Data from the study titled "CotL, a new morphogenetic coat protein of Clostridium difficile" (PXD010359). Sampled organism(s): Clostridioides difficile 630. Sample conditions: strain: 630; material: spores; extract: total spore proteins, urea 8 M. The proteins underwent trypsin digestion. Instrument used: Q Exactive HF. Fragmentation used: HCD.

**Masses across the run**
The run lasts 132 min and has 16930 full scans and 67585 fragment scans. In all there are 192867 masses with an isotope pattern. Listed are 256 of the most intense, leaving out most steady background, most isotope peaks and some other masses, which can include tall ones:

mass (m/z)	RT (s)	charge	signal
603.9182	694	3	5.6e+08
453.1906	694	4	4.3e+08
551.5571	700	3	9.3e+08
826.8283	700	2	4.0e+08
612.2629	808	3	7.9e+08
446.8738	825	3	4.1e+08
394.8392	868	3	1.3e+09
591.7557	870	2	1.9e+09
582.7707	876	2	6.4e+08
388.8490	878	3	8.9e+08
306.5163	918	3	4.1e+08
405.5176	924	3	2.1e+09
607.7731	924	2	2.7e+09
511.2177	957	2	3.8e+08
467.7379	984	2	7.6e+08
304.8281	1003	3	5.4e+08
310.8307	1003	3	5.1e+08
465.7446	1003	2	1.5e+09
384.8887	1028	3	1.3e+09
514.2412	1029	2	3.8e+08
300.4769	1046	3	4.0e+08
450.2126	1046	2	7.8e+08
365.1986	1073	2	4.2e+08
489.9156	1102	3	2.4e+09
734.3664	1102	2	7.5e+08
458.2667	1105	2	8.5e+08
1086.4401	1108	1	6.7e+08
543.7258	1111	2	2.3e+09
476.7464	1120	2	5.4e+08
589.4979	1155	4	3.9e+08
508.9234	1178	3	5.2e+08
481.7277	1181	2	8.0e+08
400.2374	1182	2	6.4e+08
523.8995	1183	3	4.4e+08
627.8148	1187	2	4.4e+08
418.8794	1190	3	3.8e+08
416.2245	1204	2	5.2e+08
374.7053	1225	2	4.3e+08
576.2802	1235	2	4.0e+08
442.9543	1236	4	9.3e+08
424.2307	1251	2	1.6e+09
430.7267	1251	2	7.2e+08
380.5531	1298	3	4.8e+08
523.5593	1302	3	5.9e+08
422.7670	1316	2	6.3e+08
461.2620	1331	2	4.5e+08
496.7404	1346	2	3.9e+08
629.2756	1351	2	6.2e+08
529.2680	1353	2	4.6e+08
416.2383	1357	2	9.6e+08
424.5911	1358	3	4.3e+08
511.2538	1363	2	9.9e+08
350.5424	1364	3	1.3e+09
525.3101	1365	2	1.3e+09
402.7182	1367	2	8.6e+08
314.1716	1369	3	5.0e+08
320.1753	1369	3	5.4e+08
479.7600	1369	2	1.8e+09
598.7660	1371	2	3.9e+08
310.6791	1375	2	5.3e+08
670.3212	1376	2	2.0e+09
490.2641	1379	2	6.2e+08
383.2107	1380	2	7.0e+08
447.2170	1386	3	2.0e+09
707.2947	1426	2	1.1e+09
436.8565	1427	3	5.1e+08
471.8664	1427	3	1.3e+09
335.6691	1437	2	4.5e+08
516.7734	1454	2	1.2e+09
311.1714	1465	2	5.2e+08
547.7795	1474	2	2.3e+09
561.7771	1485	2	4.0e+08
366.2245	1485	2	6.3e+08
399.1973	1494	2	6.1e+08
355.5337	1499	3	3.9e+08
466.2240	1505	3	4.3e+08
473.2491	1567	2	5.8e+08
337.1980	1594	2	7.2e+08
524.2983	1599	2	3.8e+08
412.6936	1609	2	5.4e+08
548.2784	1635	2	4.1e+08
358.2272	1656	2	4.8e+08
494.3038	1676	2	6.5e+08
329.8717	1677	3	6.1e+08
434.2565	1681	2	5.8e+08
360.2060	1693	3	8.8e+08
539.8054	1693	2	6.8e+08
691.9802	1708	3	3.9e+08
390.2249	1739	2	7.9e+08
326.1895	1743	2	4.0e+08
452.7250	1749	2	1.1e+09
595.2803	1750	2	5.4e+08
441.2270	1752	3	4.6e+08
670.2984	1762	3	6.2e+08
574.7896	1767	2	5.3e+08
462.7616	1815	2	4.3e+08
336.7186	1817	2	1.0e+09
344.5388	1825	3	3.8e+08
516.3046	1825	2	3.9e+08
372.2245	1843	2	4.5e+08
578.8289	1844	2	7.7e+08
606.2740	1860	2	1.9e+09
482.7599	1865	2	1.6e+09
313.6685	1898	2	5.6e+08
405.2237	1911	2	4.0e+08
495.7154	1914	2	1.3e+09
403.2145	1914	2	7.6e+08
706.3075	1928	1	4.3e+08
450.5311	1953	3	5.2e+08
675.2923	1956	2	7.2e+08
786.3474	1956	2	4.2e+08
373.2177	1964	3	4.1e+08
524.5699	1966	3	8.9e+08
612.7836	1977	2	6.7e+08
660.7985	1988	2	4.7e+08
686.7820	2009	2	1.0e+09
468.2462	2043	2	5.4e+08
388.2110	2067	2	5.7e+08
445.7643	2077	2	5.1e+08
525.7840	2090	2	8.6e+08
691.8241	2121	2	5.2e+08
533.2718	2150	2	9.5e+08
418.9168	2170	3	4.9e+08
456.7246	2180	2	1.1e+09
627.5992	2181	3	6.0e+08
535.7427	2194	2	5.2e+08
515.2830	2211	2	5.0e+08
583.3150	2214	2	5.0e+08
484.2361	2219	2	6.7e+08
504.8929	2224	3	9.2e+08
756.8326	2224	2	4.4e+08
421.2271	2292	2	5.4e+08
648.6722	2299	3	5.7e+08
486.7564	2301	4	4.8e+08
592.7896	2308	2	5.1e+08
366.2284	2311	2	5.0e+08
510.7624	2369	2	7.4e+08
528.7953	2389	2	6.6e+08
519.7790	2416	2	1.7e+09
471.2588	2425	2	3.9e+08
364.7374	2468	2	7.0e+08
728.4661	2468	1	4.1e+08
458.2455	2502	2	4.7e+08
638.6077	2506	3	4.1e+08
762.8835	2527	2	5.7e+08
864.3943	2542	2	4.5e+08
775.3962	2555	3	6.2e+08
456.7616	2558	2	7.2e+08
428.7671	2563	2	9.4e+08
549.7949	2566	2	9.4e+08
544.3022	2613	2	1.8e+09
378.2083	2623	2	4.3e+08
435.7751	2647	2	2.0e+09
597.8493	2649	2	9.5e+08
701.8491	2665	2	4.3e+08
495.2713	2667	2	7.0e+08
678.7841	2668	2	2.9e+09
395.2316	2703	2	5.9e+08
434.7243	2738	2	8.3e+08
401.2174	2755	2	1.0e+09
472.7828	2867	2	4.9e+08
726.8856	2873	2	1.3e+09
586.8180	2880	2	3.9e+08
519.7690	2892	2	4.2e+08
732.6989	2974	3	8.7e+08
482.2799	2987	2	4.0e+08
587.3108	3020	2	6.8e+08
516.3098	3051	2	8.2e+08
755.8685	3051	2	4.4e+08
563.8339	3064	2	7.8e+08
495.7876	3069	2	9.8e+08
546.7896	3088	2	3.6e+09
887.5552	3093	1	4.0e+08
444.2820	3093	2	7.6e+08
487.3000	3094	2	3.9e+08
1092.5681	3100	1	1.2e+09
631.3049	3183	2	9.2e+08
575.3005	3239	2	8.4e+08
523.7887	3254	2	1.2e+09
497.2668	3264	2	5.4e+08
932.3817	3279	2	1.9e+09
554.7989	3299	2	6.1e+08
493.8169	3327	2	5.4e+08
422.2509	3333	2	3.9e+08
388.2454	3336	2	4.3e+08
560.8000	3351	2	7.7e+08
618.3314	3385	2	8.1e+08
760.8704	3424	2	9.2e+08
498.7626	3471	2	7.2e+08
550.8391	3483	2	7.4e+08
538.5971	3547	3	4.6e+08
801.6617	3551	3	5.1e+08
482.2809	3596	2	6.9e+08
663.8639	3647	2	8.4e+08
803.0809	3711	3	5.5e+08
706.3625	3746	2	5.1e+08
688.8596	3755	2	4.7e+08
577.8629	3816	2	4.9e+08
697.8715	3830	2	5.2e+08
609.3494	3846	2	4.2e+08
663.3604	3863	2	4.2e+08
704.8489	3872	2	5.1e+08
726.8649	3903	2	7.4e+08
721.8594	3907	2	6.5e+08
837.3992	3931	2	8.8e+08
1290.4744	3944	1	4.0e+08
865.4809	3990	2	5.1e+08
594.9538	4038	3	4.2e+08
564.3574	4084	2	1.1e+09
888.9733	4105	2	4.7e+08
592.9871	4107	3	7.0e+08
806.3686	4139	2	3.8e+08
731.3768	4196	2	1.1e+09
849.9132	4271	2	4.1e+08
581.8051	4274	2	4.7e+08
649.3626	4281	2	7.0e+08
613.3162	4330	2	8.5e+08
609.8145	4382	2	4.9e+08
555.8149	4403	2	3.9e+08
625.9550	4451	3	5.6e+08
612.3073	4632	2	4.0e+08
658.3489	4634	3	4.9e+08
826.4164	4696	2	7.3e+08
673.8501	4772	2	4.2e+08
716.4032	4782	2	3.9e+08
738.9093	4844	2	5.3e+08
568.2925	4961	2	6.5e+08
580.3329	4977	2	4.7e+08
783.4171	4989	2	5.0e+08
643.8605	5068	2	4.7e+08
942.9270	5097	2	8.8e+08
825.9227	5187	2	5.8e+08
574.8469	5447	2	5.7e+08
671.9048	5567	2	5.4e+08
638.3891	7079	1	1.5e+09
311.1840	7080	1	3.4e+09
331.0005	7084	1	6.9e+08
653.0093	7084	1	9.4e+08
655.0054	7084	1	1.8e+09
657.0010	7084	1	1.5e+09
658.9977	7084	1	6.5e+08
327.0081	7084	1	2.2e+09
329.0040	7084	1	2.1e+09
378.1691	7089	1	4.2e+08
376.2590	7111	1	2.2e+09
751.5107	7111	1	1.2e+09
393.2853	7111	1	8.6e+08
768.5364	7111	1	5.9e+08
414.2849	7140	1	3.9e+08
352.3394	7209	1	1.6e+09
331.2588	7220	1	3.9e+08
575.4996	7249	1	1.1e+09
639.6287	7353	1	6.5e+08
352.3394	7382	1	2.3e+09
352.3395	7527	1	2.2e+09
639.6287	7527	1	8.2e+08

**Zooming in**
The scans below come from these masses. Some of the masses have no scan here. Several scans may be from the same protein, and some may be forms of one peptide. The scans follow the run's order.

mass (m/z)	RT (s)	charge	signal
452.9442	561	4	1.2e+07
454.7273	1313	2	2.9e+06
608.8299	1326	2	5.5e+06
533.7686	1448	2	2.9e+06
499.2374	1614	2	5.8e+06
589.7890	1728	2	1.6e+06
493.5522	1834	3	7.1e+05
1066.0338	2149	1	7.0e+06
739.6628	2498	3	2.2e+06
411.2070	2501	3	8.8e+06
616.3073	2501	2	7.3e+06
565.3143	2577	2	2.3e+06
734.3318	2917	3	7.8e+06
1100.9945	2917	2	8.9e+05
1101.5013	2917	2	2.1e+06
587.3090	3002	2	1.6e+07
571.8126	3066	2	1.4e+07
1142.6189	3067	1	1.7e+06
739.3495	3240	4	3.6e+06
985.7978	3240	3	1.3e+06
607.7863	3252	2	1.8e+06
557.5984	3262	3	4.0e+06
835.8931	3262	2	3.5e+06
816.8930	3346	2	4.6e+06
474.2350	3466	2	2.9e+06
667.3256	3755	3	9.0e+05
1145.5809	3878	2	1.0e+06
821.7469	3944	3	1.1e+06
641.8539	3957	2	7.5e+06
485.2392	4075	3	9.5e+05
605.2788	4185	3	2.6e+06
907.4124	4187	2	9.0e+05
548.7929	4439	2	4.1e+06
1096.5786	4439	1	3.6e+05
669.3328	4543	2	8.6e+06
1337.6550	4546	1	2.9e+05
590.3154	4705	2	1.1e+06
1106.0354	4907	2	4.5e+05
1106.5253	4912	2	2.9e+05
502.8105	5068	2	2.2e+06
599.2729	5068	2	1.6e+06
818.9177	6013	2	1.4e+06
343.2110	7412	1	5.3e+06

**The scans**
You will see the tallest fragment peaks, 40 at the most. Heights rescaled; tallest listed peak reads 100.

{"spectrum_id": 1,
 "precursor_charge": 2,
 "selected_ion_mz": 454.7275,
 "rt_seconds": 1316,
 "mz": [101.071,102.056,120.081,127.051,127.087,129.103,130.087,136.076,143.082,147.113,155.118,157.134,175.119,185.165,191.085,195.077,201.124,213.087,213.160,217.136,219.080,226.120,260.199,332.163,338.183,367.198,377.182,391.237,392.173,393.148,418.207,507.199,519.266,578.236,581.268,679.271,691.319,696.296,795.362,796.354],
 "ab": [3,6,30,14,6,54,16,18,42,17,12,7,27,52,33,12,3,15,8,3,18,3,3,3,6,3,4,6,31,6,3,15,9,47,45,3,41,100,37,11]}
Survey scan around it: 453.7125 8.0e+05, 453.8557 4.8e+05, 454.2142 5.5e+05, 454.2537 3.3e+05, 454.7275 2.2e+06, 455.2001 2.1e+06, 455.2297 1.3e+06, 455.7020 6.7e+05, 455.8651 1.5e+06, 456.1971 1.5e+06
Interpretation: IVDYNER (confidence 90%)
Source protein: DUF948 domain-containing protein (CD630_00080, Q18C95)
Peak annotations: 175.119 = y1, 418.207 = y3, 581.268 = y4, 696.296 = y5, 795.362 = y6, 213.160 = b2, 679.271 = y5-NH3, 185.165 = a2, 102.056 = Imm-E, 136.076 = Imm-Y
Looks chimeric with: SMIADGC[Carbamidomethyl]R (2+, m/z 455.20): 219.080 = b2, 332.163 = b3, 392.173 = y3, 507.199 = y4, 578.236 = y5, 691.319 = y6

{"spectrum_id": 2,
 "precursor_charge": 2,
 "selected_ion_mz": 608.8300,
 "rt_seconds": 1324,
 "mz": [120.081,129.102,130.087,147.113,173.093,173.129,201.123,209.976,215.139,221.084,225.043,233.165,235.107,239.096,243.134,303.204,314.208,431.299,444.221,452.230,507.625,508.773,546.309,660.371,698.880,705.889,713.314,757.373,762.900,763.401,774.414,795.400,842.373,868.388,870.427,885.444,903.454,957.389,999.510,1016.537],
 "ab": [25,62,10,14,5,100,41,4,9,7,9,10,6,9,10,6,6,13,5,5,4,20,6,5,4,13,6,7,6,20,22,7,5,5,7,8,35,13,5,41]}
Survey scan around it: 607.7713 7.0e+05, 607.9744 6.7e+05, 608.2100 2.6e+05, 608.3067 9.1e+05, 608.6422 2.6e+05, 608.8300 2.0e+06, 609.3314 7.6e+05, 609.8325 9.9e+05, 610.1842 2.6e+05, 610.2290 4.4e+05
Interpretation: SILENNDKGVK (confidence 99%)
Source protein: Cobalt transport protein CbiM (cbiM, Q18D63)
Peak annotations: 147.113 = y1, 303.204 = y3, 431.299 = y4, 660.371 = y6, 774.414 = y7, 903.454 = y8, 452.230 = y8++, 1016.537 = y9, 508.773 = y9++, 201.123 = b2, 314.208 = b3, 129.102 = y1-H2O, 130.087 = y1-NH3, 885.444 = y8-H2O, 999.510 = y9-NH3, 173.129 = a2, 215.139 = int LE-CO, 243.134 = int LE

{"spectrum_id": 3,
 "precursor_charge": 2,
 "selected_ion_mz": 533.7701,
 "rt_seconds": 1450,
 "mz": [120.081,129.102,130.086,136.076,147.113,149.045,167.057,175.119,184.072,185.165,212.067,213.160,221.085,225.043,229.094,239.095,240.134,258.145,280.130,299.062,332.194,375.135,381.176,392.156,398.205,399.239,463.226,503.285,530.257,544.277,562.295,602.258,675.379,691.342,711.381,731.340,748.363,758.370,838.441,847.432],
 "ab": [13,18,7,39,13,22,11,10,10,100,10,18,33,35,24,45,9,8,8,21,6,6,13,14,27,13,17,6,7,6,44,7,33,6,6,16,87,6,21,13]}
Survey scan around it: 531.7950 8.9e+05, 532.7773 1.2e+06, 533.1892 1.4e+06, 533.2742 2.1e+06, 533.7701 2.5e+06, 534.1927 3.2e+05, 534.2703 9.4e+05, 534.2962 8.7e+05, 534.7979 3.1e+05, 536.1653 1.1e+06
Interpretation: NNYIVSNSR (confidence 90%)
Source protein: Solute-binding lipoprotein (CD630_11310, Q18AZ4)
Peak annotations: 175.119 = y1, 463.226 = y4, 562.295 = y5, 675.379 = y6, 838.441 = y7, 229.094 = b2, 392.156 = b3, 691.342 = b6, 212.067 = b2-NH3, 136.076 = Imm-Y

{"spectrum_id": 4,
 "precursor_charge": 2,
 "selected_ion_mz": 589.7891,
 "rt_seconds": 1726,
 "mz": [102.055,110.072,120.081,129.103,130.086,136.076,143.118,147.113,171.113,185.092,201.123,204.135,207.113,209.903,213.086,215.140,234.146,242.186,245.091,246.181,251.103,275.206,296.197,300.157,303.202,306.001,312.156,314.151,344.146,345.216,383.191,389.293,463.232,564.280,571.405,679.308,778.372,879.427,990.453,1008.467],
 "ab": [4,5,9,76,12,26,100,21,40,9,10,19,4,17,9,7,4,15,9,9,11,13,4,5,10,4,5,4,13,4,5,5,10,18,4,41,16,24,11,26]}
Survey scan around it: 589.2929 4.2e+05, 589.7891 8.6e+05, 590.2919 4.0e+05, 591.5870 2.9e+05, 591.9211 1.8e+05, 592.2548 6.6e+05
Interpretation: AVETVDTC[Carbamidomethyl]VGK (confidence 99%)
Source protein: 2,3-bisphosphoglycerate-independent phosphoglycerate mutase (gpmI, Q181T7)
Peak annotations: 147.113 = y1, 204.135 = y2, 303.202 = y3, 463.232 = y4, 564.280 = y5, 679.308 = y6, 778.372 = y7, 879.427 = y8, 1008.467 = y9, 171.113 = b2, 300.157 = b3, 129.103 = y1-H2O, 130.086 = y1-NH3, 990.453 = y9-H2O, 383.191 = b4-H2O, 143.118 = a2, 201.123 = int TV, 102.055 = Imm-E

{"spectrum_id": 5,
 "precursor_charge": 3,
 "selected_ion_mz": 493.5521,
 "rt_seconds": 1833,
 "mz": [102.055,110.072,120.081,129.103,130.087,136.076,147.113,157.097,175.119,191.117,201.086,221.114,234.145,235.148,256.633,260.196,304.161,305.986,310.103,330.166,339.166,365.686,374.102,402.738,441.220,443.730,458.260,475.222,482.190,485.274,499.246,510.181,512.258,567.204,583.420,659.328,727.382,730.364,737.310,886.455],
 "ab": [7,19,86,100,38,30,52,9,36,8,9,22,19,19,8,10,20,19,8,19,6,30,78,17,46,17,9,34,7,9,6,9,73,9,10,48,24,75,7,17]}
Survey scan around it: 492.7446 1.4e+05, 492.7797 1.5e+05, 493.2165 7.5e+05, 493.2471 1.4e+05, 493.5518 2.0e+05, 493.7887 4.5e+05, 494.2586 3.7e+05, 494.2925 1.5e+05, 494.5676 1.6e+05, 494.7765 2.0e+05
Interpretation: EDM[Oxidation]AEGVAFAHER via the M+1 peak (confidence 99%)
Source protein: Peptidase, U32 family (CD630_12280, Q18B88)
Peak annotations: 175.119 = y1, 304.161 = y2, 441.220 = y3, 221.114 = y3++, 512.258 = y4, 256.633 = y4++, 659.328 = y5, 330.166 = y5++, 730.364 = y6, 365.686 = y6++, 886.455 = y8, 443.730 = y8++, 499.246 = y9-H2O++, 374.102 = b3-H2O, 102.055 = a1, 129.103 = int GV-CO, 157.097 = int GV, 201.086 = int AE, 110.072 = Imm-H, 120.081 = Imm-F

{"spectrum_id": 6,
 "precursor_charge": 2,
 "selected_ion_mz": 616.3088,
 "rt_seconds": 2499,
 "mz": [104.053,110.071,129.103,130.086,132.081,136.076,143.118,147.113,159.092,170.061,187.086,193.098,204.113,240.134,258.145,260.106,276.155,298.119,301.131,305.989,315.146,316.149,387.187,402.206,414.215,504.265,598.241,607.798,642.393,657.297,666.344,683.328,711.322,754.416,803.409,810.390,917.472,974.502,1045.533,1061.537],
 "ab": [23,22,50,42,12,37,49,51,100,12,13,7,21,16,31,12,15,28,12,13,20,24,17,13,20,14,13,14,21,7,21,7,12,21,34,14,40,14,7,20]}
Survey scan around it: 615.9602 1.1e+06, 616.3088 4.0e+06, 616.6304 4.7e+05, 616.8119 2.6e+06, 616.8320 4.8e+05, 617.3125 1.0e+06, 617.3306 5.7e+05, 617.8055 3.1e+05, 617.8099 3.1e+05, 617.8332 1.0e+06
Interpretation: WQYHLVEEK (confidence 99%)
Source protein: Peptidase, U32 family (CD630_12280, Q18B88)
Peak annotations: 147.113 = y1, 276.155 = y2, 504.265 = y4, 754.416 = y6, 917.472 = y7, 1045.533 = y8, 315.146 = b2, 414.215 = b6++, 129.103 = y1-H2O, 130.086 = y1-NH3, 258.145 = y2-H2O, 387.187 = y3-H2O, 298.119 = b2-NH3, 598.241 = b4-NH3, 711.322 = b5-NH3, 810.390 = b6-NH3, 607.798 = p-NH3++, 301.131 = int YH, 110.071 = Imm-H, 136.076 = Imm-Y, 159.092 = Imm-W

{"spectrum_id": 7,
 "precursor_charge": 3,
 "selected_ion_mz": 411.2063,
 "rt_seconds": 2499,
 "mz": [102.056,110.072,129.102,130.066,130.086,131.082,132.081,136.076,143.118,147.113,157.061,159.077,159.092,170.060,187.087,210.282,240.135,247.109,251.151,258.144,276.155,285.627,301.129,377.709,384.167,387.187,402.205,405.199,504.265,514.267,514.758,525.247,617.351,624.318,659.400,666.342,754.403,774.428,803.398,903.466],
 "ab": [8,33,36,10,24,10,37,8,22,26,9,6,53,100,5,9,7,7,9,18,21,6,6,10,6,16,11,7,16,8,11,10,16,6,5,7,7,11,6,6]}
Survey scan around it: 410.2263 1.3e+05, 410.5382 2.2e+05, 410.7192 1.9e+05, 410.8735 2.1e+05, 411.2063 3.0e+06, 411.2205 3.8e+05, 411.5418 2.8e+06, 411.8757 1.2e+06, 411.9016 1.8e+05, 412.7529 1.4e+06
The same neutral mass as scan 6, in a different charge state and at about the same time. The peaks in common include that scan's y1, y2, y4 and y6.
Interpretation: WQYHLVEEK (confidence 99%)
Source protein: Peptidase, U32 family (CD630_12280, Q18B88)
Peak annotations: 147.113 = y1, 276.155 = y2, 405.199 = y3, 504.265 = y4, 617.351 = y5, 754.403 = y6, 377.709 = y6++, 129.102 = y1-H2O, 130.086 = y1-NH3, 258.144 = y2-H2O, 130.066 = y2-NH3++, 387.187 = y3-H2O, 514.267 = y8-H2O++, 514.758 = y8-NH3++, 251.151 = int HL, 301.129 = int YH, 102.056 = Imm-E, 110.072 = Imm-H, 136.076 = Imm-Y, 159.092 = Imm-W

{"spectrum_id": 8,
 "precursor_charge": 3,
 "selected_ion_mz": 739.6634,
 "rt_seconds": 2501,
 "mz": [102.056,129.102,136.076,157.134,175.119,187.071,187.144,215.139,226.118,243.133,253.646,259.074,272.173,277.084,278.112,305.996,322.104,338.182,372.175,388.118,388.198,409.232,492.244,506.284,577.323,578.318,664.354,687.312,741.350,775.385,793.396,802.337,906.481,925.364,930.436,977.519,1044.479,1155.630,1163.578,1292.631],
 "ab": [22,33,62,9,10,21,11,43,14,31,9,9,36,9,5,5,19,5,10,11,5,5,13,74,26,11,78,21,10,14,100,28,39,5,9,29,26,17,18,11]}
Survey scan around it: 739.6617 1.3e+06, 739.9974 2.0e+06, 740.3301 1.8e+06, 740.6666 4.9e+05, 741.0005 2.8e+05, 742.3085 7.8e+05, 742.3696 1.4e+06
Interpretation: IEEM[Oxidation]YNEEGEAIESAPHPR (confidence 99%)
Source protein: Peptidase, U32 family (CD630_12280, Q18B88)
Peak annotations: 175.119 = y1, 272.173 = y2, 409.232 = y3, 506.284 = y4, 253.646 = y4++, 577.323 = y5, 664.354 = y6, 793.396 = y7, 906.481 = y8, 977.519 = y9, 1163.578 = y11, 1292.631 = y12, 243.133 = b2, 372.175 = b3, 925.364 = b7, 775.385 = y7-H2O, 388.198 = y7-H2O++, 215.139 = a2, 187.071 = int EG, 259.074 = int EM[Oxidation]-H2O, 277.084 = int EM[Oxidation], 278.112 = int YN, 102.056 = Imm-E, 136.076 = Imm-Y

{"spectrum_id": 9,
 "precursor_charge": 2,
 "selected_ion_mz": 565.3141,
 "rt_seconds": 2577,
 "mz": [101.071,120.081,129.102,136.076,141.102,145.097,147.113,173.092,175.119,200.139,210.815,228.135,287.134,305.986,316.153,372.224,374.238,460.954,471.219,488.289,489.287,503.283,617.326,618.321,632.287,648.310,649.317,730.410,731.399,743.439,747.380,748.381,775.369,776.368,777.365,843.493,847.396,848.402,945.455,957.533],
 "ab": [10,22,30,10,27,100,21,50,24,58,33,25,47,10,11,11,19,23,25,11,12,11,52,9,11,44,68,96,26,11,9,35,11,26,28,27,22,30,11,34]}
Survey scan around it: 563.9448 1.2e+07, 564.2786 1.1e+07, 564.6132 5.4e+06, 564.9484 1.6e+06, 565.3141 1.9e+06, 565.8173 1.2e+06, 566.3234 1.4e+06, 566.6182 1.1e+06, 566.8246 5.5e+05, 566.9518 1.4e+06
Interpretation: TANIINENLK (confidence 99%)
Source protein: Solute-binding lipoprotein (CD630_11310, Q18AZ4)
Peak annotations: 147.113 = y1, 374.238 = y3, 503.283 = y4, 617.326 = y5, 730.410 = y6, 843.493 = y7, 957.533 = y8, 173.092 = b2, 287.134 = b3, 129.102 = y1-H2O, 145.097 = a2, 200.139 = int NI-CO, 228.135 = int NI, 471.219 = int INEN

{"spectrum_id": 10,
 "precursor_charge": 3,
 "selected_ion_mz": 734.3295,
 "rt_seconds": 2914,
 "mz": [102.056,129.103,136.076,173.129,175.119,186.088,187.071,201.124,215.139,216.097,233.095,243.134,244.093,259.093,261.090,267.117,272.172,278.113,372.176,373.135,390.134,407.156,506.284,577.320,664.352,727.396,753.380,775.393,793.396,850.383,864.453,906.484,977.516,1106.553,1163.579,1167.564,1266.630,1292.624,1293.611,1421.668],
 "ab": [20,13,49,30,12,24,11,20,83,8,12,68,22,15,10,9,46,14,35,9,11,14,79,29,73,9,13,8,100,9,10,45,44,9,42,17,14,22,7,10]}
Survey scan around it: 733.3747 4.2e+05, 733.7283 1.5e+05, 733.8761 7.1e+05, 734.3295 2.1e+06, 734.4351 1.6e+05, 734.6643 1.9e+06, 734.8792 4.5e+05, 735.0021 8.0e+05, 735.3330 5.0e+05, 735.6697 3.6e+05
Against scan 8, the neutral mass is about 16.00 Da lighter. Shared peaks include scan 8's y4, y5, y6, y7, y8, y9, y11 and y12.
Interpretation: IEEMYNEEGEAIESAPHPR (confidence 99%)
Source protein: Peptidase, U32 family (CD630_12280, Q18B88)
Peak annotations: 175.119 = y1, 272.172 = y2, 506.284 = y4, 577.320 = y5, 664.352 = y6, 793.396 = y7, 906.484 = y8, 977.516 = y9, 1106.553 = y10, 1163.579 = y11, 1292.624 = y12, 1421.668 = y13, 243.134 = b2, 372.176 = b3, 215.139 = a2, 187.071 = int EG, 216.097 = int NE-CO, 233.095 = int EM-CO, 244.093 = int NE, 259.093 = int EE, 261.090 = int EM, 278.113 = int YN, 373.135 = int NEE, 390.134 = int EEM, 407.156 = int YNE, 102.056 = Imm-E, 136.076 = Imm-Y

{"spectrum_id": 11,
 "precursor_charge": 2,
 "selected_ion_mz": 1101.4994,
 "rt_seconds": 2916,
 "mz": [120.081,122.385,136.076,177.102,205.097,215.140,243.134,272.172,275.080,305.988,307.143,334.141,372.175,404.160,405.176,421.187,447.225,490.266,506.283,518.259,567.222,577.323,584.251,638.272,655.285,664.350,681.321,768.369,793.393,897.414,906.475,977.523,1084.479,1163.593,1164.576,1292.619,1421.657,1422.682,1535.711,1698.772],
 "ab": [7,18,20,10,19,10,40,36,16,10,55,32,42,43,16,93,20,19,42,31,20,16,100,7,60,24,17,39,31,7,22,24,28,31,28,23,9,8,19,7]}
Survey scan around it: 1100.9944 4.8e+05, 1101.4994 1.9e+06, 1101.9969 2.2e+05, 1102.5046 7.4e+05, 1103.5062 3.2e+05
Interpretation: IEEMYNEEGEAIESAPHPR via the M+1 peak (confidence 99%)
Source protein: Peptidase, U32 family (CD630_12280, Q18B88)
Peak annotations: 272.172 = y2, 506.283 = y4, 577.323 = y5, 664.350 = y6, 793.393 = y7, 906.475 = y8, 977.523 = y9, 1163.593 = y11, 1292.619 = y12, 1421.657 = y13, 1535.711 = y14, 768.369 = y14++, 1698.772 = y15, 243.134 = b2, 372.175 = b3, 215.140 = a2, 136.076 = Imm-Y

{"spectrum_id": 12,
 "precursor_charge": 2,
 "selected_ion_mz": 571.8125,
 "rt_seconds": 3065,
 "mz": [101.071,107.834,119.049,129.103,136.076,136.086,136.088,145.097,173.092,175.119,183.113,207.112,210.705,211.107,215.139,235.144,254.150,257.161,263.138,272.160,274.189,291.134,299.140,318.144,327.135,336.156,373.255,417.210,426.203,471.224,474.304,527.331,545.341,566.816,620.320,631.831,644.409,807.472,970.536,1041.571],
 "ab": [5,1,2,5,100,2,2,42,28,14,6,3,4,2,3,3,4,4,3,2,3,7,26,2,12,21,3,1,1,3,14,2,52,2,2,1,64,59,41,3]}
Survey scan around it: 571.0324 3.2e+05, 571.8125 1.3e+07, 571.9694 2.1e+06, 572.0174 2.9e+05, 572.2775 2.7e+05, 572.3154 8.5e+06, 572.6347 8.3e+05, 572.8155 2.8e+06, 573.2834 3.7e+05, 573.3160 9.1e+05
Interpretation: TAYYVATVVR (confidence 99%)
Source protein: Peptidase, U32 family (CD630_12280, Q18B88)
Peak annotations: 175.119 = y1, 274.189 = y2, 373.255 = y3, 474.304 = y4, 545.341 = y5, 644.409 = y6, 807.472 = y7, 970.536 = y8, 1041.571 = y9, 173.092 = b2, 336.156 = b3, 257.161 = y2-NH3, 527.331 = y5-H2O, 318.144 = b3-H2O, 145.097 = a2, 235.144 = int YV-CO, 254.150 = int VAT-H2O, 263.138 = int YV, 272.160 = int VAT, 299.140 = int YY-CO, 327.135 = int YY, 426.203 = int YYV, 136.076 = Imm-Y

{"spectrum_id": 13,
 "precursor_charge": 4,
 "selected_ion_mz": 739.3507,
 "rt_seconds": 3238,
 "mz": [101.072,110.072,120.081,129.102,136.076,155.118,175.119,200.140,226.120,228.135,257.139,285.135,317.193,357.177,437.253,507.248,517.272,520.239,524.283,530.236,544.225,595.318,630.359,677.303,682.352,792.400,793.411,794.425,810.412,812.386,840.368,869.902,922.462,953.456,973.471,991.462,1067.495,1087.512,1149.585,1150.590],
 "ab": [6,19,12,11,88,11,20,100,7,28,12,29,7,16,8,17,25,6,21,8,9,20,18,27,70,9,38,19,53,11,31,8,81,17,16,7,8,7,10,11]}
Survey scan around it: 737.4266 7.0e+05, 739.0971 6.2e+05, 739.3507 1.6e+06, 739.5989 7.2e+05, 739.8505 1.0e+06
Interpretation: HFTSGFYLNKPTTEDQNYQSASYVR via the M+1 peak (confidence 98%)
Source protein: Peptidase, U32 family (CD630_12280, Q18B88)
Peak annotations: 175.119 = y1, 437.253 = y3, 524.283 = y4, 595.318 = y5, 682.352 = y6, 810.412 = y7, 973.471 = y8, 1087.512 = y9, 285.135 = b2, 530.236 = b5, 677.303 = b6, 840.368 = b7, 953.456 = b8, 1067.495 = b9, 812.386 = b14++, 869.902 = b15++, 792.400 = y7-H2O, 257.139 = a2, 200.140 = int LN-CO, 228.135 = int LN, 544.225 = int PTTED, 101.072 = Imm-Q, 110.072 = Imm-H, 120.081 = Imm-F, 136.076 = Imm-Y, 793.411 = y7-H2O isotope

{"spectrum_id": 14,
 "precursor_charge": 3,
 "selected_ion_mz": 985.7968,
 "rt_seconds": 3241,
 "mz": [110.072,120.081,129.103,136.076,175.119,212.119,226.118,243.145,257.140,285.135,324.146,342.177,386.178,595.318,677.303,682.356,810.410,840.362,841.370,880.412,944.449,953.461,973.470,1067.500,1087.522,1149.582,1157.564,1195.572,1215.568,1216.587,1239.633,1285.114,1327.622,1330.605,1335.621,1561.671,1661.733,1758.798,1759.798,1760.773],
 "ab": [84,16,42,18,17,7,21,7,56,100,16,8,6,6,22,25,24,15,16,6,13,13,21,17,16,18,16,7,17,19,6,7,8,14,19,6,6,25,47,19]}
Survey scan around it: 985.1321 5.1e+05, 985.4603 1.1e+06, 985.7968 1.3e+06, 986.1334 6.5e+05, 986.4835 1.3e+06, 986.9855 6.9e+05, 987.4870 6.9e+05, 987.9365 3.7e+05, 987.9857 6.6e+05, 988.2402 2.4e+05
Interpretation: HFTSGFYLNKPTTEDQNYQSASYVR via the M+2 peak (confidence 98%)
Source protein: Peptidase, U32 family (CD630_12280, Q18B88)
Peak annotations: 175.119 = y1, 595.318 = y5, 682.356 = y6, 810.410 = y7, 973.470 = y8, 1087.522 = y9, 1215.568 = y10, 1330.605 = y11, 1661.733 = y14, 1758.798 = y15, 285.135 = b2, 386.178 = b3, 677.303 = b6, 840.362 = b7, 953.461 = b8, 1067.500 = b9, 1195.572 = b10, 257.140 = a2, 243.145 = int NK, 110.072 = Imm-H, 120.081 = Imm-F, 136.076 = Imm-Y, 841.370 = b7 isotope, 1759.798 = y15 isotope

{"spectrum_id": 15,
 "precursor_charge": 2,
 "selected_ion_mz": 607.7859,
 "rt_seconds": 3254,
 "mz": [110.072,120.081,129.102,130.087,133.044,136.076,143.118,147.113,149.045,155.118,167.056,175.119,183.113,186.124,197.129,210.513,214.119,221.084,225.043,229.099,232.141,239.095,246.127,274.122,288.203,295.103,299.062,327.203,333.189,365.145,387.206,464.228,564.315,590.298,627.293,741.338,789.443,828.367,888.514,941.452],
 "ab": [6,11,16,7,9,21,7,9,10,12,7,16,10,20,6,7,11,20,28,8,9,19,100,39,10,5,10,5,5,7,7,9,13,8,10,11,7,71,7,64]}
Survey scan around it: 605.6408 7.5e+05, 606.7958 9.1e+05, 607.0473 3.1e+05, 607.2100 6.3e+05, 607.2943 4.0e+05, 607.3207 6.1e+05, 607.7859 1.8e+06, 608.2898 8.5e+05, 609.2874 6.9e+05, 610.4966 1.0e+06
Interpretation: C[Carbamidomethyl]LISNYMTGR (confidence 99%)
Source protein: Peptidase, U32 family (CD630_12280, Q18B88)
Peak annotations: 175.119 = y1, 232.141 = y2, 333.189 = y3, 464.228 = y4, 627.293 = y5, 741.338 = y6, 828.367 = y7, 941.452 = y8, 274.122 = b2, 387.206 = b3, 133.044 = a1, 246.127 = a2, 365.145 = int SNY, 136.076 = Imm-Y

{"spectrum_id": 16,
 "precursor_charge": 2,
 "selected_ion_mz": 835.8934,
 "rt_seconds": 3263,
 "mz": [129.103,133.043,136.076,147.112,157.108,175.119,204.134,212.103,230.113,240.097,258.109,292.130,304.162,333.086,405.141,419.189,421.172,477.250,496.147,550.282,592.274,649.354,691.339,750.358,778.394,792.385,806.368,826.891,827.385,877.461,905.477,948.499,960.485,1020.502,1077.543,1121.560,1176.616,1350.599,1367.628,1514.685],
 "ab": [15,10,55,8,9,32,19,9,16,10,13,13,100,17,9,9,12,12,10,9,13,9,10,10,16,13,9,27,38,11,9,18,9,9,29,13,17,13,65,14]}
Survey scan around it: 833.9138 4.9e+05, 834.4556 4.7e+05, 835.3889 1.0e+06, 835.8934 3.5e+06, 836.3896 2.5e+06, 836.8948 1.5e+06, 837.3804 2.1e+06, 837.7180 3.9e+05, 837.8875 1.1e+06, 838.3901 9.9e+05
Interpretation: RPGEYFPIYEDER (confidence 99%)
Source protein: Peptidase, U32 family (CD630_12280, Q18B88)
Peak annotations: 175.119 = y1, 304.162 = y2, 419.189 = y3, 1514.685 = y12, 750.358 = b6, 1367.628 = b11, 157.108 = y1-H2O, 806.368 = y6-H2O, 1350.599 = b11-NH3, 826.891 = p-H2O++, 827.385 = p-NH3++, 136.076 = Imm-Y

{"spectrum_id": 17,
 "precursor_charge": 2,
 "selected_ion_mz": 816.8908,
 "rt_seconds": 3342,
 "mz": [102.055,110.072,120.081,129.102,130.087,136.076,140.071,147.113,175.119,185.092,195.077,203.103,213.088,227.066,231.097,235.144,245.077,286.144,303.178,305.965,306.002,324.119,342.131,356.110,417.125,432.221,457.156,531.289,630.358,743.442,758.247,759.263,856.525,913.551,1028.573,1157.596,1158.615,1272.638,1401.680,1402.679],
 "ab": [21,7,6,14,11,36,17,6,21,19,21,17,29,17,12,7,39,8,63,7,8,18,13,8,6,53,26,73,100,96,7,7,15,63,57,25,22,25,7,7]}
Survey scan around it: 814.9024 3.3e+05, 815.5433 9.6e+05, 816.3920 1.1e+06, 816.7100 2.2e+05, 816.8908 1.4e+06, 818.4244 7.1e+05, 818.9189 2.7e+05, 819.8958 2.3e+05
Interpretation: ETEDEDGLIVVEQR via the M+1 peak (confidence 99%)
Source protein: Peptidase, U32 family (CD630_12280, Q18B88)
Peak annotations: 175.119 = y1, 303.178 = y2, 432.221 = y3, 531.289 = y4, 630.358 = y5, 743.442 = y6, 856.525 = y7, 913.551 = y8, 1028.573 = y9, 1272.638 = y11, 1401.680 = y12, 231.097 = b2, 213.088 = b2-H2O, 342.131 = b3-H2O, 457.156 = b4-H2O, 758.247 = b7-H2O, 102.055 = a1, 203.103 = a2, 227.066 = int ED-H2O, 245.077 = int ED, 417.125 = int DEDG, 1402.679 = y12 isotope

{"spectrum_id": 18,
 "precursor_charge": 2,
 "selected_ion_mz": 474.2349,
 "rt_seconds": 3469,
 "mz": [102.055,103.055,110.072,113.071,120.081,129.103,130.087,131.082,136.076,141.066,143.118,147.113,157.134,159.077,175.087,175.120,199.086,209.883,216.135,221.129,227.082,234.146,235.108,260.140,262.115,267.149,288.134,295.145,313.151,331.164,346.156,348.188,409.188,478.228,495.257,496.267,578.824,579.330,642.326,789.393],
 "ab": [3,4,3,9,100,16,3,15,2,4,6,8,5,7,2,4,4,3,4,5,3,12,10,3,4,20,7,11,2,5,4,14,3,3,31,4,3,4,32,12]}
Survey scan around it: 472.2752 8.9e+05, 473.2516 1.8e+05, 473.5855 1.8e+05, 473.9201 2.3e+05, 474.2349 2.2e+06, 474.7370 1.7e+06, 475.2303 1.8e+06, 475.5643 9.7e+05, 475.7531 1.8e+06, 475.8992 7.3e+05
Interpretation: GTFFFNSK (confidence 99%)
Source protein: Peptidase, U32 family (CD630_12280, Q18B88)
Peak annotations: 147.113 = y1, 234.146 = y2, 348.188 = y3, 495.257 = y4, 642.326 = y5, 789.393 = y6, 159.077 = b2, 129.103 = y1-H2O, 130.087 = y1-NH3, 216.135 = y2-H2O, 331.164 = y3-NH3, 478.228 = y4-NH3, 313.151 = y5-NH3++, 141.066 = b2-H2O, 288.134 = b3-H2O, 131.082 = a2, 267.149 = int FF-CO, 295.145 = int FF, 409.188 = int FFN, 120.081 = Imm-F

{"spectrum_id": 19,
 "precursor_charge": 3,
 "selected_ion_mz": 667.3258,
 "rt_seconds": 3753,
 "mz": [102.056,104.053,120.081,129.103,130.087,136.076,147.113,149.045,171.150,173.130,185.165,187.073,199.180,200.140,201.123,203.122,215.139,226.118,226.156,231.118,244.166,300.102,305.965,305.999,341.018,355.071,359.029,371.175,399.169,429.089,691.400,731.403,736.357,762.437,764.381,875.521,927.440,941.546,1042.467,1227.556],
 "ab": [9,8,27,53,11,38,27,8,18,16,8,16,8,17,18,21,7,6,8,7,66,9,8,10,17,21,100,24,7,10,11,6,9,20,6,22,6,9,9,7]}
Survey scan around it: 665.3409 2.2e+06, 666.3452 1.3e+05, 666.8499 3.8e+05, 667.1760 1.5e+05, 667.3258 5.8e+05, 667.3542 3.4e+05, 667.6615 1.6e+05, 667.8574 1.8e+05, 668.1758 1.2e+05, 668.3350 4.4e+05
Interpretation: EGMVLSVNKDYYEEVPK (confidence 90%)
Source protein: Solute-binding lipoprotein (CD630_11310, Q18AZ4)
Peak annotations: 147.113 = y1, 244.166 = y2, 764.381 = y6, 927.440 = y7, 1042.467 = y8, 187.073 = b2, 129.103 = y1-H2O, 130.087 = y1-NH3, 226.156 = y2-H2O, 300.102 = b3-H2O, 399.169 = b4-H2O, 102.056 = a1, 104.053 = Imm-M, 136.076 = Imm-Y

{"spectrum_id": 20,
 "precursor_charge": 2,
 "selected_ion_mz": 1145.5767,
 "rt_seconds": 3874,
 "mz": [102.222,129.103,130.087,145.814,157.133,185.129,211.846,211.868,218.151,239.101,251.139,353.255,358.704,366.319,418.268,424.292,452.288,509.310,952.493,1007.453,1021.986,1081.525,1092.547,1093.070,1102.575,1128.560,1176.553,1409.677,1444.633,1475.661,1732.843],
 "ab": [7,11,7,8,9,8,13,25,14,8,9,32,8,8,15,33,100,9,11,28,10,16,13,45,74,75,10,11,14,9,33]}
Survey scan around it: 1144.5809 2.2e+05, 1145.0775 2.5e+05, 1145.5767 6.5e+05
Interpretation: unknown

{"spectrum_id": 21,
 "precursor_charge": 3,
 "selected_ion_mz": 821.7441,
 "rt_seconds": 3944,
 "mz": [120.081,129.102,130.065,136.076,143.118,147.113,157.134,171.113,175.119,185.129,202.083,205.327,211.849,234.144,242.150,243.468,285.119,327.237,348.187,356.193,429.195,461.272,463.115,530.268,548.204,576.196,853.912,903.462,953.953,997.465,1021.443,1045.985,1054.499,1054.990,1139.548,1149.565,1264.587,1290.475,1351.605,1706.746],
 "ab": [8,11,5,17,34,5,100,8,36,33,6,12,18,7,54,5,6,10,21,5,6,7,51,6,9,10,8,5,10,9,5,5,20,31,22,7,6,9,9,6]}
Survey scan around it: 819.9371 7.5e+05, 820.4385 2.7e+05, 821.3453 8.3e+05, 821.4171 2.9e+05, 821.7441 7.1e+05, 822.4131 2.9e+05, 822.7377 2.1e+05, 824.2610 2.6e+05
Interpretation: AIGINSTVNQLSDKDMENALNSK via the M+1 peak (confidence 99%)
Source protein: Solute-binding lipoprotein (CD630_11310, Q18AZ4)
Peak annotations: 147.113 = y1, 234.144 = y2, 348.187 = y3, 461.272 = y4, 1021.443 = y9, 1149.565 = y10, 1264.587 = y11, 1351.605 = y12, 853.912 = y15++, 953.953 = y17++, 997.465 = y18++, 1054.499 = y19++, 1139.548 = y21++, 185.129 = b2, 242.150 = b3, 129.102 = y1-H2O, 1045.985 = y19-NH3++, 157.134 = a2, 143.118 = int IG-CO, 171.113 = int IG, 202.083 = int NS, 356.193 = int NQL

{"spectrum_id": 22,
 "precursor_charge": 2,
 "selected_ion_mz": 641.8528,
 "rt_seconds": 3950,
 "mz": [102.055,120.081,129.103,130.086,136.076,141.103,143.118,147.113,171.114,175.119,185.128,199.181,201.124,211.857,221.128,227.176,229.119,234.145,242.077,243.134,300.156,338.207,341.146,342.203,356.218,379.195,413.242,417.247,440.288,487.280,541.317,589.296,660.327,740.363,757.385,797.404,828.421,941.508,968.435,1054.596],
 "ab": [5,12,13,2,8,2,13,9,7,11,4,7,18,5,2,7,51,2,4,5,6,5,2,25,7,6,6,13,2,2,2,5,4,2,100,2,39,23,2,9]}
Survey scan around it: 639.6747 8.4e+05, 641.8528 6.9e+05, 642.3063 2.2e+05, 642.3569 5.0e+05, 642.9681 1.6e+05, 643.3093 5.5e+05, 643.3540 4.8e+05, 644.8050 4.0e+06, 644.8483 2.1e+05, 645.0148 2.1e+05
Interpretation: VELLAPAGDLER (confidence 99%)
Source protein: Peptidase, U32 family (CD630_12280, Q18B88)
Peak annotations: 175.119 = y1, 417.247 = y3, 589.296 = y5, 660.327 = y6, 757.385 = y7, 379.195 = y7++, 828.421 = y8, 941.508 = y9, 1054.596 = y10, 229.119 = b2, 342.203 = b3, 740.363 = y7-NH3, 201.124 = a2, 185.128 = int LA, 199.181 = int LL-CO, 227.176 = int LL, 243.134 = int EL, 338.207 = int ELL-H2O, 341.146 = int PAGD, 356.218 = int ELL, 102.055 = Imm-E

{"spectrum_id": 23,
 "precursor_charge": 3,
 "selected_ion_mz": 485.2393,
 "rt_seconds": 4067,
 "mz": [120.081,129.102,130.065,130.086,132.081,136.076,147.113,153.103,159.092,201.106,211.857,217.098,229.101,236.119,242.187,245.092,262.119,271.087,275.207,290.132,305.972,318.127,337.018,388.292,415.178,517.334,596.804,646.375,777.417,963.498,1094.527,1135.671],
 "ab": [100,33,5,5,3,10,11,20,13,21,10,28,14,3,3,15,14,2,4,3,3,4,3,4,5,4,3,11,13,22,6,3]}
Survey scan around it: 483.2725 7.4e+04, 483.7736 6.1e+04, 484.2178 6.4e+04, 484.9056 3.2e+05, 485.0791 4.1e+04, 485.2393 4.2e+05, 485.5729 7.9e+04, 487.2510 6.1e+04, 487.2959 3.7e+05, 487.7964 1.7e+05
Interpretation: FNPMWMEELKK via the M+1 peak (confidence 99%)
Source protein: Peptidase, U32 family (CD630_12280, Q18B88)
Peak annotations: 147.113 = y1, 275.207 = y2, 388.292 = y3, 517.334 = y4, 646.375 = y5, 777.417 = y6, 963.498 = y7, 1094.527 = y8, 262.119 = b2, 129.102 = y1-H2O, 130.086 = y1-NH3, 245.092 = b2-NH3, 201.106 = int PM-CO, 229.101 = int PM, 242.187 = int LK, 290.132 = int MW-CO, 318.127 = int MW, 415.178 = int PMW, 120.081 = Imm-F, 159.092 = Imm-W

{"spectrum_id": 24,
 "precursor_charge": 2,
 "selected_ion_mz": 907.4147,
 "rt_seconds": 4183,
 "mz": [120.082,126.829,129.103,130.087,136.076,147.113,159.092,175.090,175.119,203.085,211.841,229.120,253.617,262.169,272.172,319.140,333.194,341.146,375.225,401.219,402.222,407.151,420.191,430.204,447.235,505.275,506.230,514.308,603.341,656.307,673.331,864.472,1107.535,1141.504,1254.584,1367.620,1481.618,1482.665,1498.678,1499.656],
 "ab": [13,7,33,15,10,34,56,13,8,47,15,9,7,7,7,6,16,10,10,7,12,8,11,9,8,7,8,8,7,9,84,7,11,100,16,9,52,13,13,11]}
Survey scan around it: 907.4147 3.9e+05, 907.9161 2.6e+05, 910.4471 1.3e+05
Interpretation: MAIDEFYRDPENWK (confidence 99%)
Source protein: Peptidase, U32 family (CD630_12280, Q18B88)
Peak annotations: 147.113 = y1, 333.194 = y2, 447.235 = y3, 673.331 = y5, 1107.535 = y8, 1254.584 = y9, 1498.678 = y11, 203.085 = b2, 1141.504 = b9, 1367.620 = b11, 1481.618 = b12, 129.103 = y1-H2O, 130.087 = y1-NH3, 430.204 = y3-NH3, 656.307 = y5-NH3, 175.090 = a2, 229.120 = int ID, 341.146 = int PEN, 120.082 = Imm-F, 136.076 = Imm-Y, 159.092 = Imm-W

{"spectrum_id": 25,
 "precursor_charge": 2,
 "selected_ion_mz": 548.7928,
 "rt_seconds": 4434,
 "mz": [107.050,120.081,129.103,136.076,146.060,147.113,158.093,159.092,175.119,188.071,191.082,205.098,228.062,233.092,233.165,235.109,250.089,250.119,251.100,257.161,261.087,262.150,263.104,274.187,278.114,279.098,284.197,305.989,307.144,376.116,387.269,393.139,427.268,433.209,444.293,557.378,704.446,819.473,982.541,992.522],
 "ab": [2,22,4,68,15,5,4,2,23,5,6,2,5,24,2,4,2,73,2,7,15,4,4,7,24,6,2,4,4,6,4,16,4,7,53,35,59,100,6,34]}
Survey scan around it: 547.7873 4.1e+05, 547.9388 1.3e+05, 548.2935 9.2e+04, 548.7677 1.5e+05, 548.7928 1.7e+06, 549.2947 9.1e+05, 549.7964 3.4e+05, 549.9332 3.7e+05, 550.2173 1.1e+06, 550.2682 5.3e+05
Interpretation: NYDFIGIVR (confidence 99%)
Source protein: Peptidase, U32 family (CD630_12280, Q18B88)
Peak annotations: 175.119 = y1, 274.187 = y2, 387.269 = y3, 444.293 = y4, 557.378 = y5, 704.446 = y6, 819.473 = y7, 982.541 = y8, 278.114 = b2, 393.139 = b3, 158.093 = y1-NH3, 257.161 = y2-NH3, 427.268 = y4-NH3, 261.087 = b2-NH3, 376.116 = b3-NH3, 250.119 = a2, 235.109 = int DF-CO, 263.104 = int DF, 279.098 = int YD, 284.197 = int IGI, 433.209 = int DFIG, 120.081 = Imm-F, 136.076 = Imm-Y

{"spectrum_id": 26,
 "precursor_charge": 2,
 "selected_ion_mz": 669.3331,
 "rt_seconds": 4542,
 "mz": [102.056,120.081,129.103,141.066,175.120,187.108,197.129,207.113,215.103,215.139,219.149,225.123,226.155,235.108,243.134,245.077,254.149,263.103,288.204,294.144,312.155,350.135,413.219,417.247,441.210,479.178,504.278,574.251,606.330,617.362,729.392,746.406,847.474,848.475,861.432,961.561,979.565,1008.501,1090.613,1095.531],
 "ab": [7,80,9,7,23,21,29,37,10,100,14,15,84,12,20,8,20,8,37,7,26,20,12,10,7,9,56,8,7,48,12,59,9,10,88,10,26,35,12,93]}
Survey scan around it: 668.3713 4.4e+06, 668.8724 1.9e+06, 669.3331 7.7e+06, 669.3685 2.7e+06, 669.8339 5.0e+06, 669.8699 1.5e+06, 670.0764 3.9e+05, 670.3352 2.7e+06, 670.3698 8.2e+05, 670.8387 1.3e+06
Interpretation: ELSFDEISEIR (confidence 99%)
Source protein: Peptidase, U32 family (CD630_12280, Q18B88)
Peak annotations: 175.120 = y1, 288.204 = y2, 417.247 = y3, 504.278 = y4, 617.362 = y5, 746.406 = y6, 861.432 = y7, 1008.501 = y8, 1095.531 = y9, 243.134 = b2, 225.123 = b2-H2O, 312.155 = b3-H2O, 574.251 = b5-H2O, 102.056 = a1, 215.139 = a2, 207.113 = int SF-CO, 235.108 = int SF, 245.077 = int DE, 263.103 = int FD, 350.135 = int SFD, 479.178 = int SFDE, 120.081 = Imm-F

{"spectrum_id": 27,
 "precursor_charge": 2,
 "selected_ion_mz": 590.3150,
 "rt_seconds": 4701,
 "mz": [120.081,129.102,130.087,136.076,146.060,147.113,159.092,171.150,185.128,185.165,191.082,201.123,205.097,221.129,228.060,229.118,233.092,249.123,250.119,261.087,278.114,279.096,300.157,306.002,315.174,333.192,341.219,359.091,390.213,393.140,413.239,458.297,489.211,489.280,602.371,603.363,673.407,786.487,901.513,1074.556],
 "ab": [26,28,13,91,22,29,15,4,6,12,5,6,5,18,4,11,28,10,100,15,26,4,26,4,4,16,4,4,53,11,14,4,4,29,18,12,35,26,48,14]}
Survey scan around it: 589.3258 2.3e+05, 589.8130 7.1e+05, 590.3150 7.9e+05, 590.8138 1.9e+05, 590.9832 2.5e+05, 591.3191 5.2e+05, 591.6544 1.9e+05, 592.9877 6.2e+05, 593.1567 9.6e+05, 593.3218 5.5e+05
Interpretation: NYDLALVGWK via the M+1 peak (confidence 99%)
Source protein: Solute-binding lipoprotein (CD630_11310, Q18AZ4)
Peak annotations: 147.113 = y1, 333.192 = y2, 390.213 = y3, 489.280 = y4, 602.371 = y5, 673.407 = y6, 786.487 = y7, 901.513 = y8, 278.114 = b2, 393.140 = b3, 129.102 = y1-H2O, 130.087 = y1-NH3, 261.087 = b2-NH3, 250.119 = a2, 185.128 = int LA, 201.123 = int DL-CO, 229.118 = int DL, 279.096 = int YD, 300.157 = int DLA, 341.219 = int ALVG, 413.239 = int DLAL, 136.076 = Imm-Y, 159.092 = Imm-W

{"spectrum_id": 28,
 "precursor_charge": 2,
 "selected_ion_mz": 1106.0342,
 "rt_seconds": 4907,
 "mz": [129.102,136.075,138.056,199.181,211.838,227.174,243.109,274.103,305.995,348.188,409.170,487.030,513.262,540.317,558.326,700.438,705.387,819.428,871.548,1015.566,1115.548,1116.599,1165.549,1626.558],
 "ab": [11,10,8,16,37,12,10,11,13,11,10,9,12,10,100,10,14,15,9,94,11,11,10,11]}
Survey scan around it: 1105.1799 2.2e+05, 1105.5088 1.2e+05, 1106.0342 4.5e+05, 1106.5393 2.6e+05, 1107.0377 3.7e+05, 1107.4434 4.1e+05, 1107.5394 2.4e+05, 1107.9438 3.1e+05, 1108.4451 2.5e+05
Interpretation: IISEGYMDDATPVNFPLNSK (confidence 90%)
Source protein: Solute-binding lipoprotein (CD630_11310, Q18AZ4)
Peak annotations: 348.188 = y3, 558.326 = y5, 705.387 = y6, 819.428 = y7, 1015.566 = y9, 1116.599 = y10, 227.174 = b2, 129.102 = y1-H2O, 540.317 = y5-H2O, 199.181 = a2, 274.103 = int SEG, 136.075 = Imm-Y

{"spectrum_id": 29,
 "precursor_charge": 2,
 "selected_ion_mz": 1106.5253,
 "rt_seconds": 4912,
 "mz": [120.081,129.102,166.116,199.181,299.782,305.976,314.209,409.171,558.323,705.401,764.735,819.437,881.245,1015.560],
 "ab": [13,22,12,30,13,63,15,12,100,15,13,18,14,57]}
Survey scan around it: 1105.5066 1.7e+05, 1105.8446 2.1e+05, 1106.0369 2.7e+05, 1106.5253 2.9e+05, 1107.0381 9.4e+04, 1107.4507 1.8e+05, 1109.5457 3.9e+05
Interpretation: IISEGYMDDATPVNFPLNSK via the M+1 peak (confidence 90%)
Source protein: Solute-binding lipoprotein (CD630_11310, Q18AZ4)
Peak annotations: 558.323 = y5, 705.401 = y6, 819.437 = y7, 1015.560 = y9, 314.209 = b3, 129.102 = y1-H2O, 199.181 = a2, 120.081 = Imm-F

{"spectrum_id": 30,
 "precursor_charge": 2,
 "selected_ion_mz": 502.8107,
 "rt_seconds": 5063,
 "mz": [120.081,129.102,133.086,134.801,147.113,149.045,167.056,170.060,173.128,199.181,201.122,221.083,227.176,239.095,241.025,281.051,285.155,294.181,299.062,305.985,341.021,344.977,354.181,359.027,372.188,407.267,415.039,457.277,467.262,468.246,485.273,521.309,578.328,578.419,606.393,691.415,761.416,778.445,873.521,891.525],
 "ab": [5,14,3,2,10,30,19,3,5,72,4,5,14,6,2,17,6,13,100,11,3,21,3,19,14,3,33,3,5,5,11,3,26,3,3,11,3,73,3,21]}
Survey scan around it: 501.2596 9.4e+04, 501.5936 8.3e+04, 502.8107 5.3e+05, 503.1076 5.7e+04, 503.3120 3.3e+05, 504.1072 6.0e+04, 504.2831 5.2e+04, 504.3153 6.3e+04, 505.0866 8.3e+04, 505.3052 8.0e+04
Interpretation: ILSIGNIFK (confidence 99%)
Source protein: DUF948 domain-containing protein (CD630_00080, Q18C95)
Peak annotations: 147.113 = y1, 294.181 = y2, 407.267 = y3, 521.309 = y4, 578.328 = y5, 691.415 = y6, 778.445 = y7, 891.525 = y8, 227.176 = b2, 129.102 = y1-H2O, 761.416 = y7-NH3, 873.521 = y8-H2O, 199.181 = a2, 173.128 = int LS-CO, 201.122 = int LS, 285.155 = int IGN, 372.188 = int SIGN, 120.081 = Imm-F

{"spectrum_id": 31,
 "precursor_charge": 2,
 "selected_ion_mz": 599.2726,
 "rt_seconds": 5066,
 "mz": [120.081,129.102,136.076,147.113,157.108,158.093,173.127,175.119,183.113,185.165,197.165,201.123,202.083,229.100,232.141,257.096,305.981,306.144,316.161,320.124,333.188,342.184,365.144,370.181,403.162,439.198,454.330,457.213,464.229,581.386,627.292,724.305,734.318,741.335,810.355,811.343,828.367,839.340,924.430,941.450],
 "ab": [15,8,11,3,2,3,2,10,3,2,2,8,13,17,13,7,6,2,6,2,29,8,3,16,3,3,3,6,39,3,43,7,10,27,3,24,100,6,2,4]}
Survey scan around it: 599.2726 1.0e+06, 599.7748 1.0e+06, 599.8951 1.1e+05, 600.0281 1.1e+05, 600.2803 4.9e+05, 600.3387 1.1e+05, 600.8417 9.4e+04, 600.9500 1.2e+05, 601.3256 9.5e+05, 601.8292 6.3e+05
Compared with scan 15, this peptide measures about 17.03 Da lighter. The peaks in common include that scan's y1, y2, y3, y4, y5, y6, y7 and y8. Shifted by that mass: that scan's b2 to 257.096, b3 to 370.181.
Interpretation: C[Pyro-carbamidomethyl]LISNYMTGR (confidence 75%)
Source protein: Peptidase, U32 family (CD630_12280, Q18B88), if the peptide is right
Peak annotations: 175.119 = y1, 232.141 = y2, 333.188 = y3, 464.229 = y4, 627.292 = y5, 741.335 = y6, 828.367 = y7, 941.450 = y8, 257.096 = b2, 370.181 = b3, 457.213 = b4, 734.318 = b6, 157.108 = y1-H2O, 158.093 = y1-NH3, 316.161 = y3-NH3, 724.305 = y6-NH3, 810.355 = y7-H2O, 811.343 = y7-NH3, 924.430 = y8-NH3, 439.198 = b4-H2O, 229.100 = a2, 342.184 = a3, 173.127 = int IS-CO, 183.113 = int IS-H2O, 201.123 = int IS, 202.083 = int SN, 365.144 = int SNY, 136.076 = Imm-Y

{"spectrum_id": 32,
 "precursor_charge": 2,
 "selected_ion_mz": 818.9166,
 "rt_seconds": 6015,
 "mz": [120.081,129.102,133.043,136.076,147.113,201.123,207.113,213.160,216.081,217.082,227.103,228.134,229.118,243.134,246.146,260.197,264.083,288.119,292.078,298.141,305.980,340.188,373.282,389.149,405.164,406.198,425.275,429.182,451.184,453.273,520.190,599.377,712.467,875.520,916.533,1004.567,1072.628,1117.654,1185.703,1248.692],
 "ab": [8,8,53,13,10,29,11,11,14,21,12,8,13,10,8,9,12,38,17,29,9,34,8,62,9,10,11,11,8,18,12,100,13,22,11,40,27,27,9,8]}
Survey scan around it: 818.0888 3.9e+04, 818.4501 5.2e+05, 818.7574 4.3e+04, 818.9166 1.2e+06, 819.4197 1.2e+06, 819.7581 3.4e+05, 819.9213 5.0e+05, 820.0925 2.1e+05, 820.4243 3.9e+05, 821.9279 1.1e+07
Interpretation: DLC[Carbamidomethyl]MIEYIPELIK (confidence 99%)
Source protein: Peptidase, U32 family (CD630_12280, Q18B88)
Peak annotations: 147.113 = y1, 260.197 = y2, 373.282 = y3, 599.377 = y5, 712.467 = y6, 875.520 = y7, 1004.567 = y8, 1117.654 = y9, 1248.692 = y10, 229.118 = b2, 389.149 = b3, 520.190 = b4, 129.102 = y1-H2O, 201.123 = a2, 227.103 = int PE, 243.134 = int IE, 264.083 = int C[Carbamidomethyl]M-CO, 292.078 = int C[Carbamidomethyl]M, 340.188 = int IPE, 405.164 = int LC[Carbamidomethyl]M, 406.198 = int IEY, 453.273 = int IPEL, 133.043 = Imm-C(cam), 136.076 = Imm-Y
Looks chimeric with: SEAYIGVLLDDLVTK (2+, m/z 818.45): 217.082 = b2, 288.119 = b3, 451.184 = b4, 916.533 = y8, 1072.628 = y10, 1185.703 = y11

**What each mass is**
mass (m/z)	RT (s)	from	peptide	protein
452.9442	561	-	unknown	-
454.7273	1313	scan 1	IVDYNER	DUF948 domain-containing protein (Q18C95)
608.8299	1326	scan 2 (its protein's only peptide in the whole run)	SILENNDKGVK	cbiM (rests on one peptide)
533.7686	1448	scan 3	NNYIVSNSR	Solute-binding lipoprotein (Q18AZ4)
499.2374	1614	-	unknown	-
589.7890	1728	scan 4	AVETVDTC[Carbamidomethyl]VGK	gpmI
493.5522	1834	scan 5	EDM[Oxidation]AEGVAFAHER via the M+1 peak	Peptidase, U32 family (Q18B88)
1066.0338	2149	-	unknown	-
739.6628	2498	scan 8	IEEM[Oxidation]YNEEGEAIESAPHPR	Peptidase, U32 family (Q18B88)
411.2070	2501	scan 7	WQYHLVEEK	Peptidase, U32 family (Q18B88)
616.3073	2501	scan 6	WQYHLVEEK	Peptidase, U32 family (Q18B88)
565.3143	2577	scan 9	TANIINENLK	Solute-binding lipoprotein (Q18AZ4)
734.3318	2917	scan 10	IEEMYNEEGEAIESAPHPR	Peptidase, U32 family (Q18B88)
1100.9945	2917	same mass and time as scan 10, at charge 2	IEEMYNEEGEAIESAPHPR	Peptidase, U32 family (Q18B88)
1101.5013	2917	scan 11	IEEMYNEEGEAIESAPHPR via the M+1 peak	Peptidase, U32 family (Q18B88)
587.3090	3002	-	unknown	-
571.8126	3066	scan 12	TAYYVATVVR	Peptidase, U32 family (Q18B88)
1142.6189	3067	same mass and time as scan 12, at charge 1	TAYYVATVVR	Peptidase, U32 family (Q18B88)
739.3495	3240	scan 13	HFTSGFYLNKPTTEDQNYQSASYVR via the M+1 peak	Peptidase, U32 family (Q18B88)
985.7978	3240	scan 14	HFTSGFYLNKPTTEDQNYQSASYVR via the M+2 peak	Peptidase, U32 family (Q18B88)
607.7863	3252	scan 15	C[Carbamidomethyl]LISNYMTGR	Peptidase, U32 family (Q18B88)
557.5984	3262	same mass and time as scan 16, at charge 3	RPGEYFPIYEDER	Peptidase, U32 family (Q18B88)
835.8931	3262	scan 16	RPGEYFPIYEDER	Peptidase, U32 family (Q18B88)
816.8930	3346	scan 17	ETEDEDGLIVVEQR via the M+1 peak	Peptidase, U32 family (Q18B88)
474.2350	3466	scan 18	GTFFFNSK	Peptidase, U32 family (Q18B88)
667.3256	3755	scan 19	EGMVLSVNKDYYEEVPK	Solute-binding lipoprotein (Q18AZ4)
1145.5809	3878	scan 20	unknown	-
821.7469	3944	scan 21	AIGINSTVNQLSDKDMENALNSK via the M+1 peak	Solute-binding lipoprotein (Q18AZ4)
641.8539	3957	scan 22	VELLAPAGDLER	Peptidase, U32 family (Q18B88)
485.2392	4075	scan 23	FNPMWMEELKK via the M+1 peak	Peptidase, U32 family (Q18B88)
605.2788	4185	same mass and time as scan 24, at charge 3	MAIDEFYRDPENWK	Peptidase, U32 family (Q18B88)
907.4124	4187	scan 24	MAIDEFYRDPENWK	Peptidase, U32 family (Q18B88)
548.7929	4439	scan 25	NYDFIGIVR	Peptidase, U32 family (Q18B88)
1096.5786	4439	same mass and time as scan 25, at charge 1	NYDFIGIVR	Peptidase, U32 family (Q18B88)
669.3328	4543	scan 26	ELSFDEISEIR	Peptidase, U32 family (Q18B88)
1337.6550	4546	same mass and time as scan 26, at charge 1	ELSFDEISEIR	Peptidase, U32 family (Q18B88)
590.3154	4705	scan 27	NYDLALVGWK via the M+1 peak	Solute-binding lipoprotein (Q18AZ4)
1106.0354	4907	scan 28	IISEGYMDDATPVNFPLNSK	Solute-binding lipoprotein (Q18AZ4)
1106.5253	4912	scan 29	IISEGYMDDATPVNFPLNSK via the M+1 peak	Solute-binding lipoprotein (Q18AZ4)
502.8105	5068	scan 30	ILSIGNIFK	DUF948 domain-containing protein (Q18C95)
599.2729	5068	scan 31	C[Pyro-carbamidomethyl]LISNYMTGR (uncertain)	Peptidase, U32 family (Q18B88), if the peptide is right
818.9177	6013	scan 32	DLC[Carbamidomethyl]MIEYIPELIK	Peptidase, U32 family (Q18B88)
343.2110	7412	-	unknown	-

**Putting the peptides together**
- Scans 1 and 30: 2 peptides of DUF948 domain-containing protein (CD630_00080, Q18C95). These scans cover residues 41-47 and 73-81 of its 86 residues.
- Scans 3, 9, 19, 21, 27, 28 and 29: 6 peptides of Solute-binding lipoprotein (CD630_11310, Q18AZ4). These scans cover residues 207-223, 306-325, 433-475 and 536-544 of its 571 residues.
- Scans 5, 6, 7, 8, 10, 11, 12, 13, 14, 15, 16, 17, 18, 22, 23, 24, 25, 26 and 32: 15 peptides of Peptidase, U32 family (CD630_12280, Q18B88). These scans cover residues 6-17, 48-60, 145-155, 180-189, 202-244, 258-267, 271-295, 300-347 and 370-388 of its 415 residues. Scan 31 may belong here too.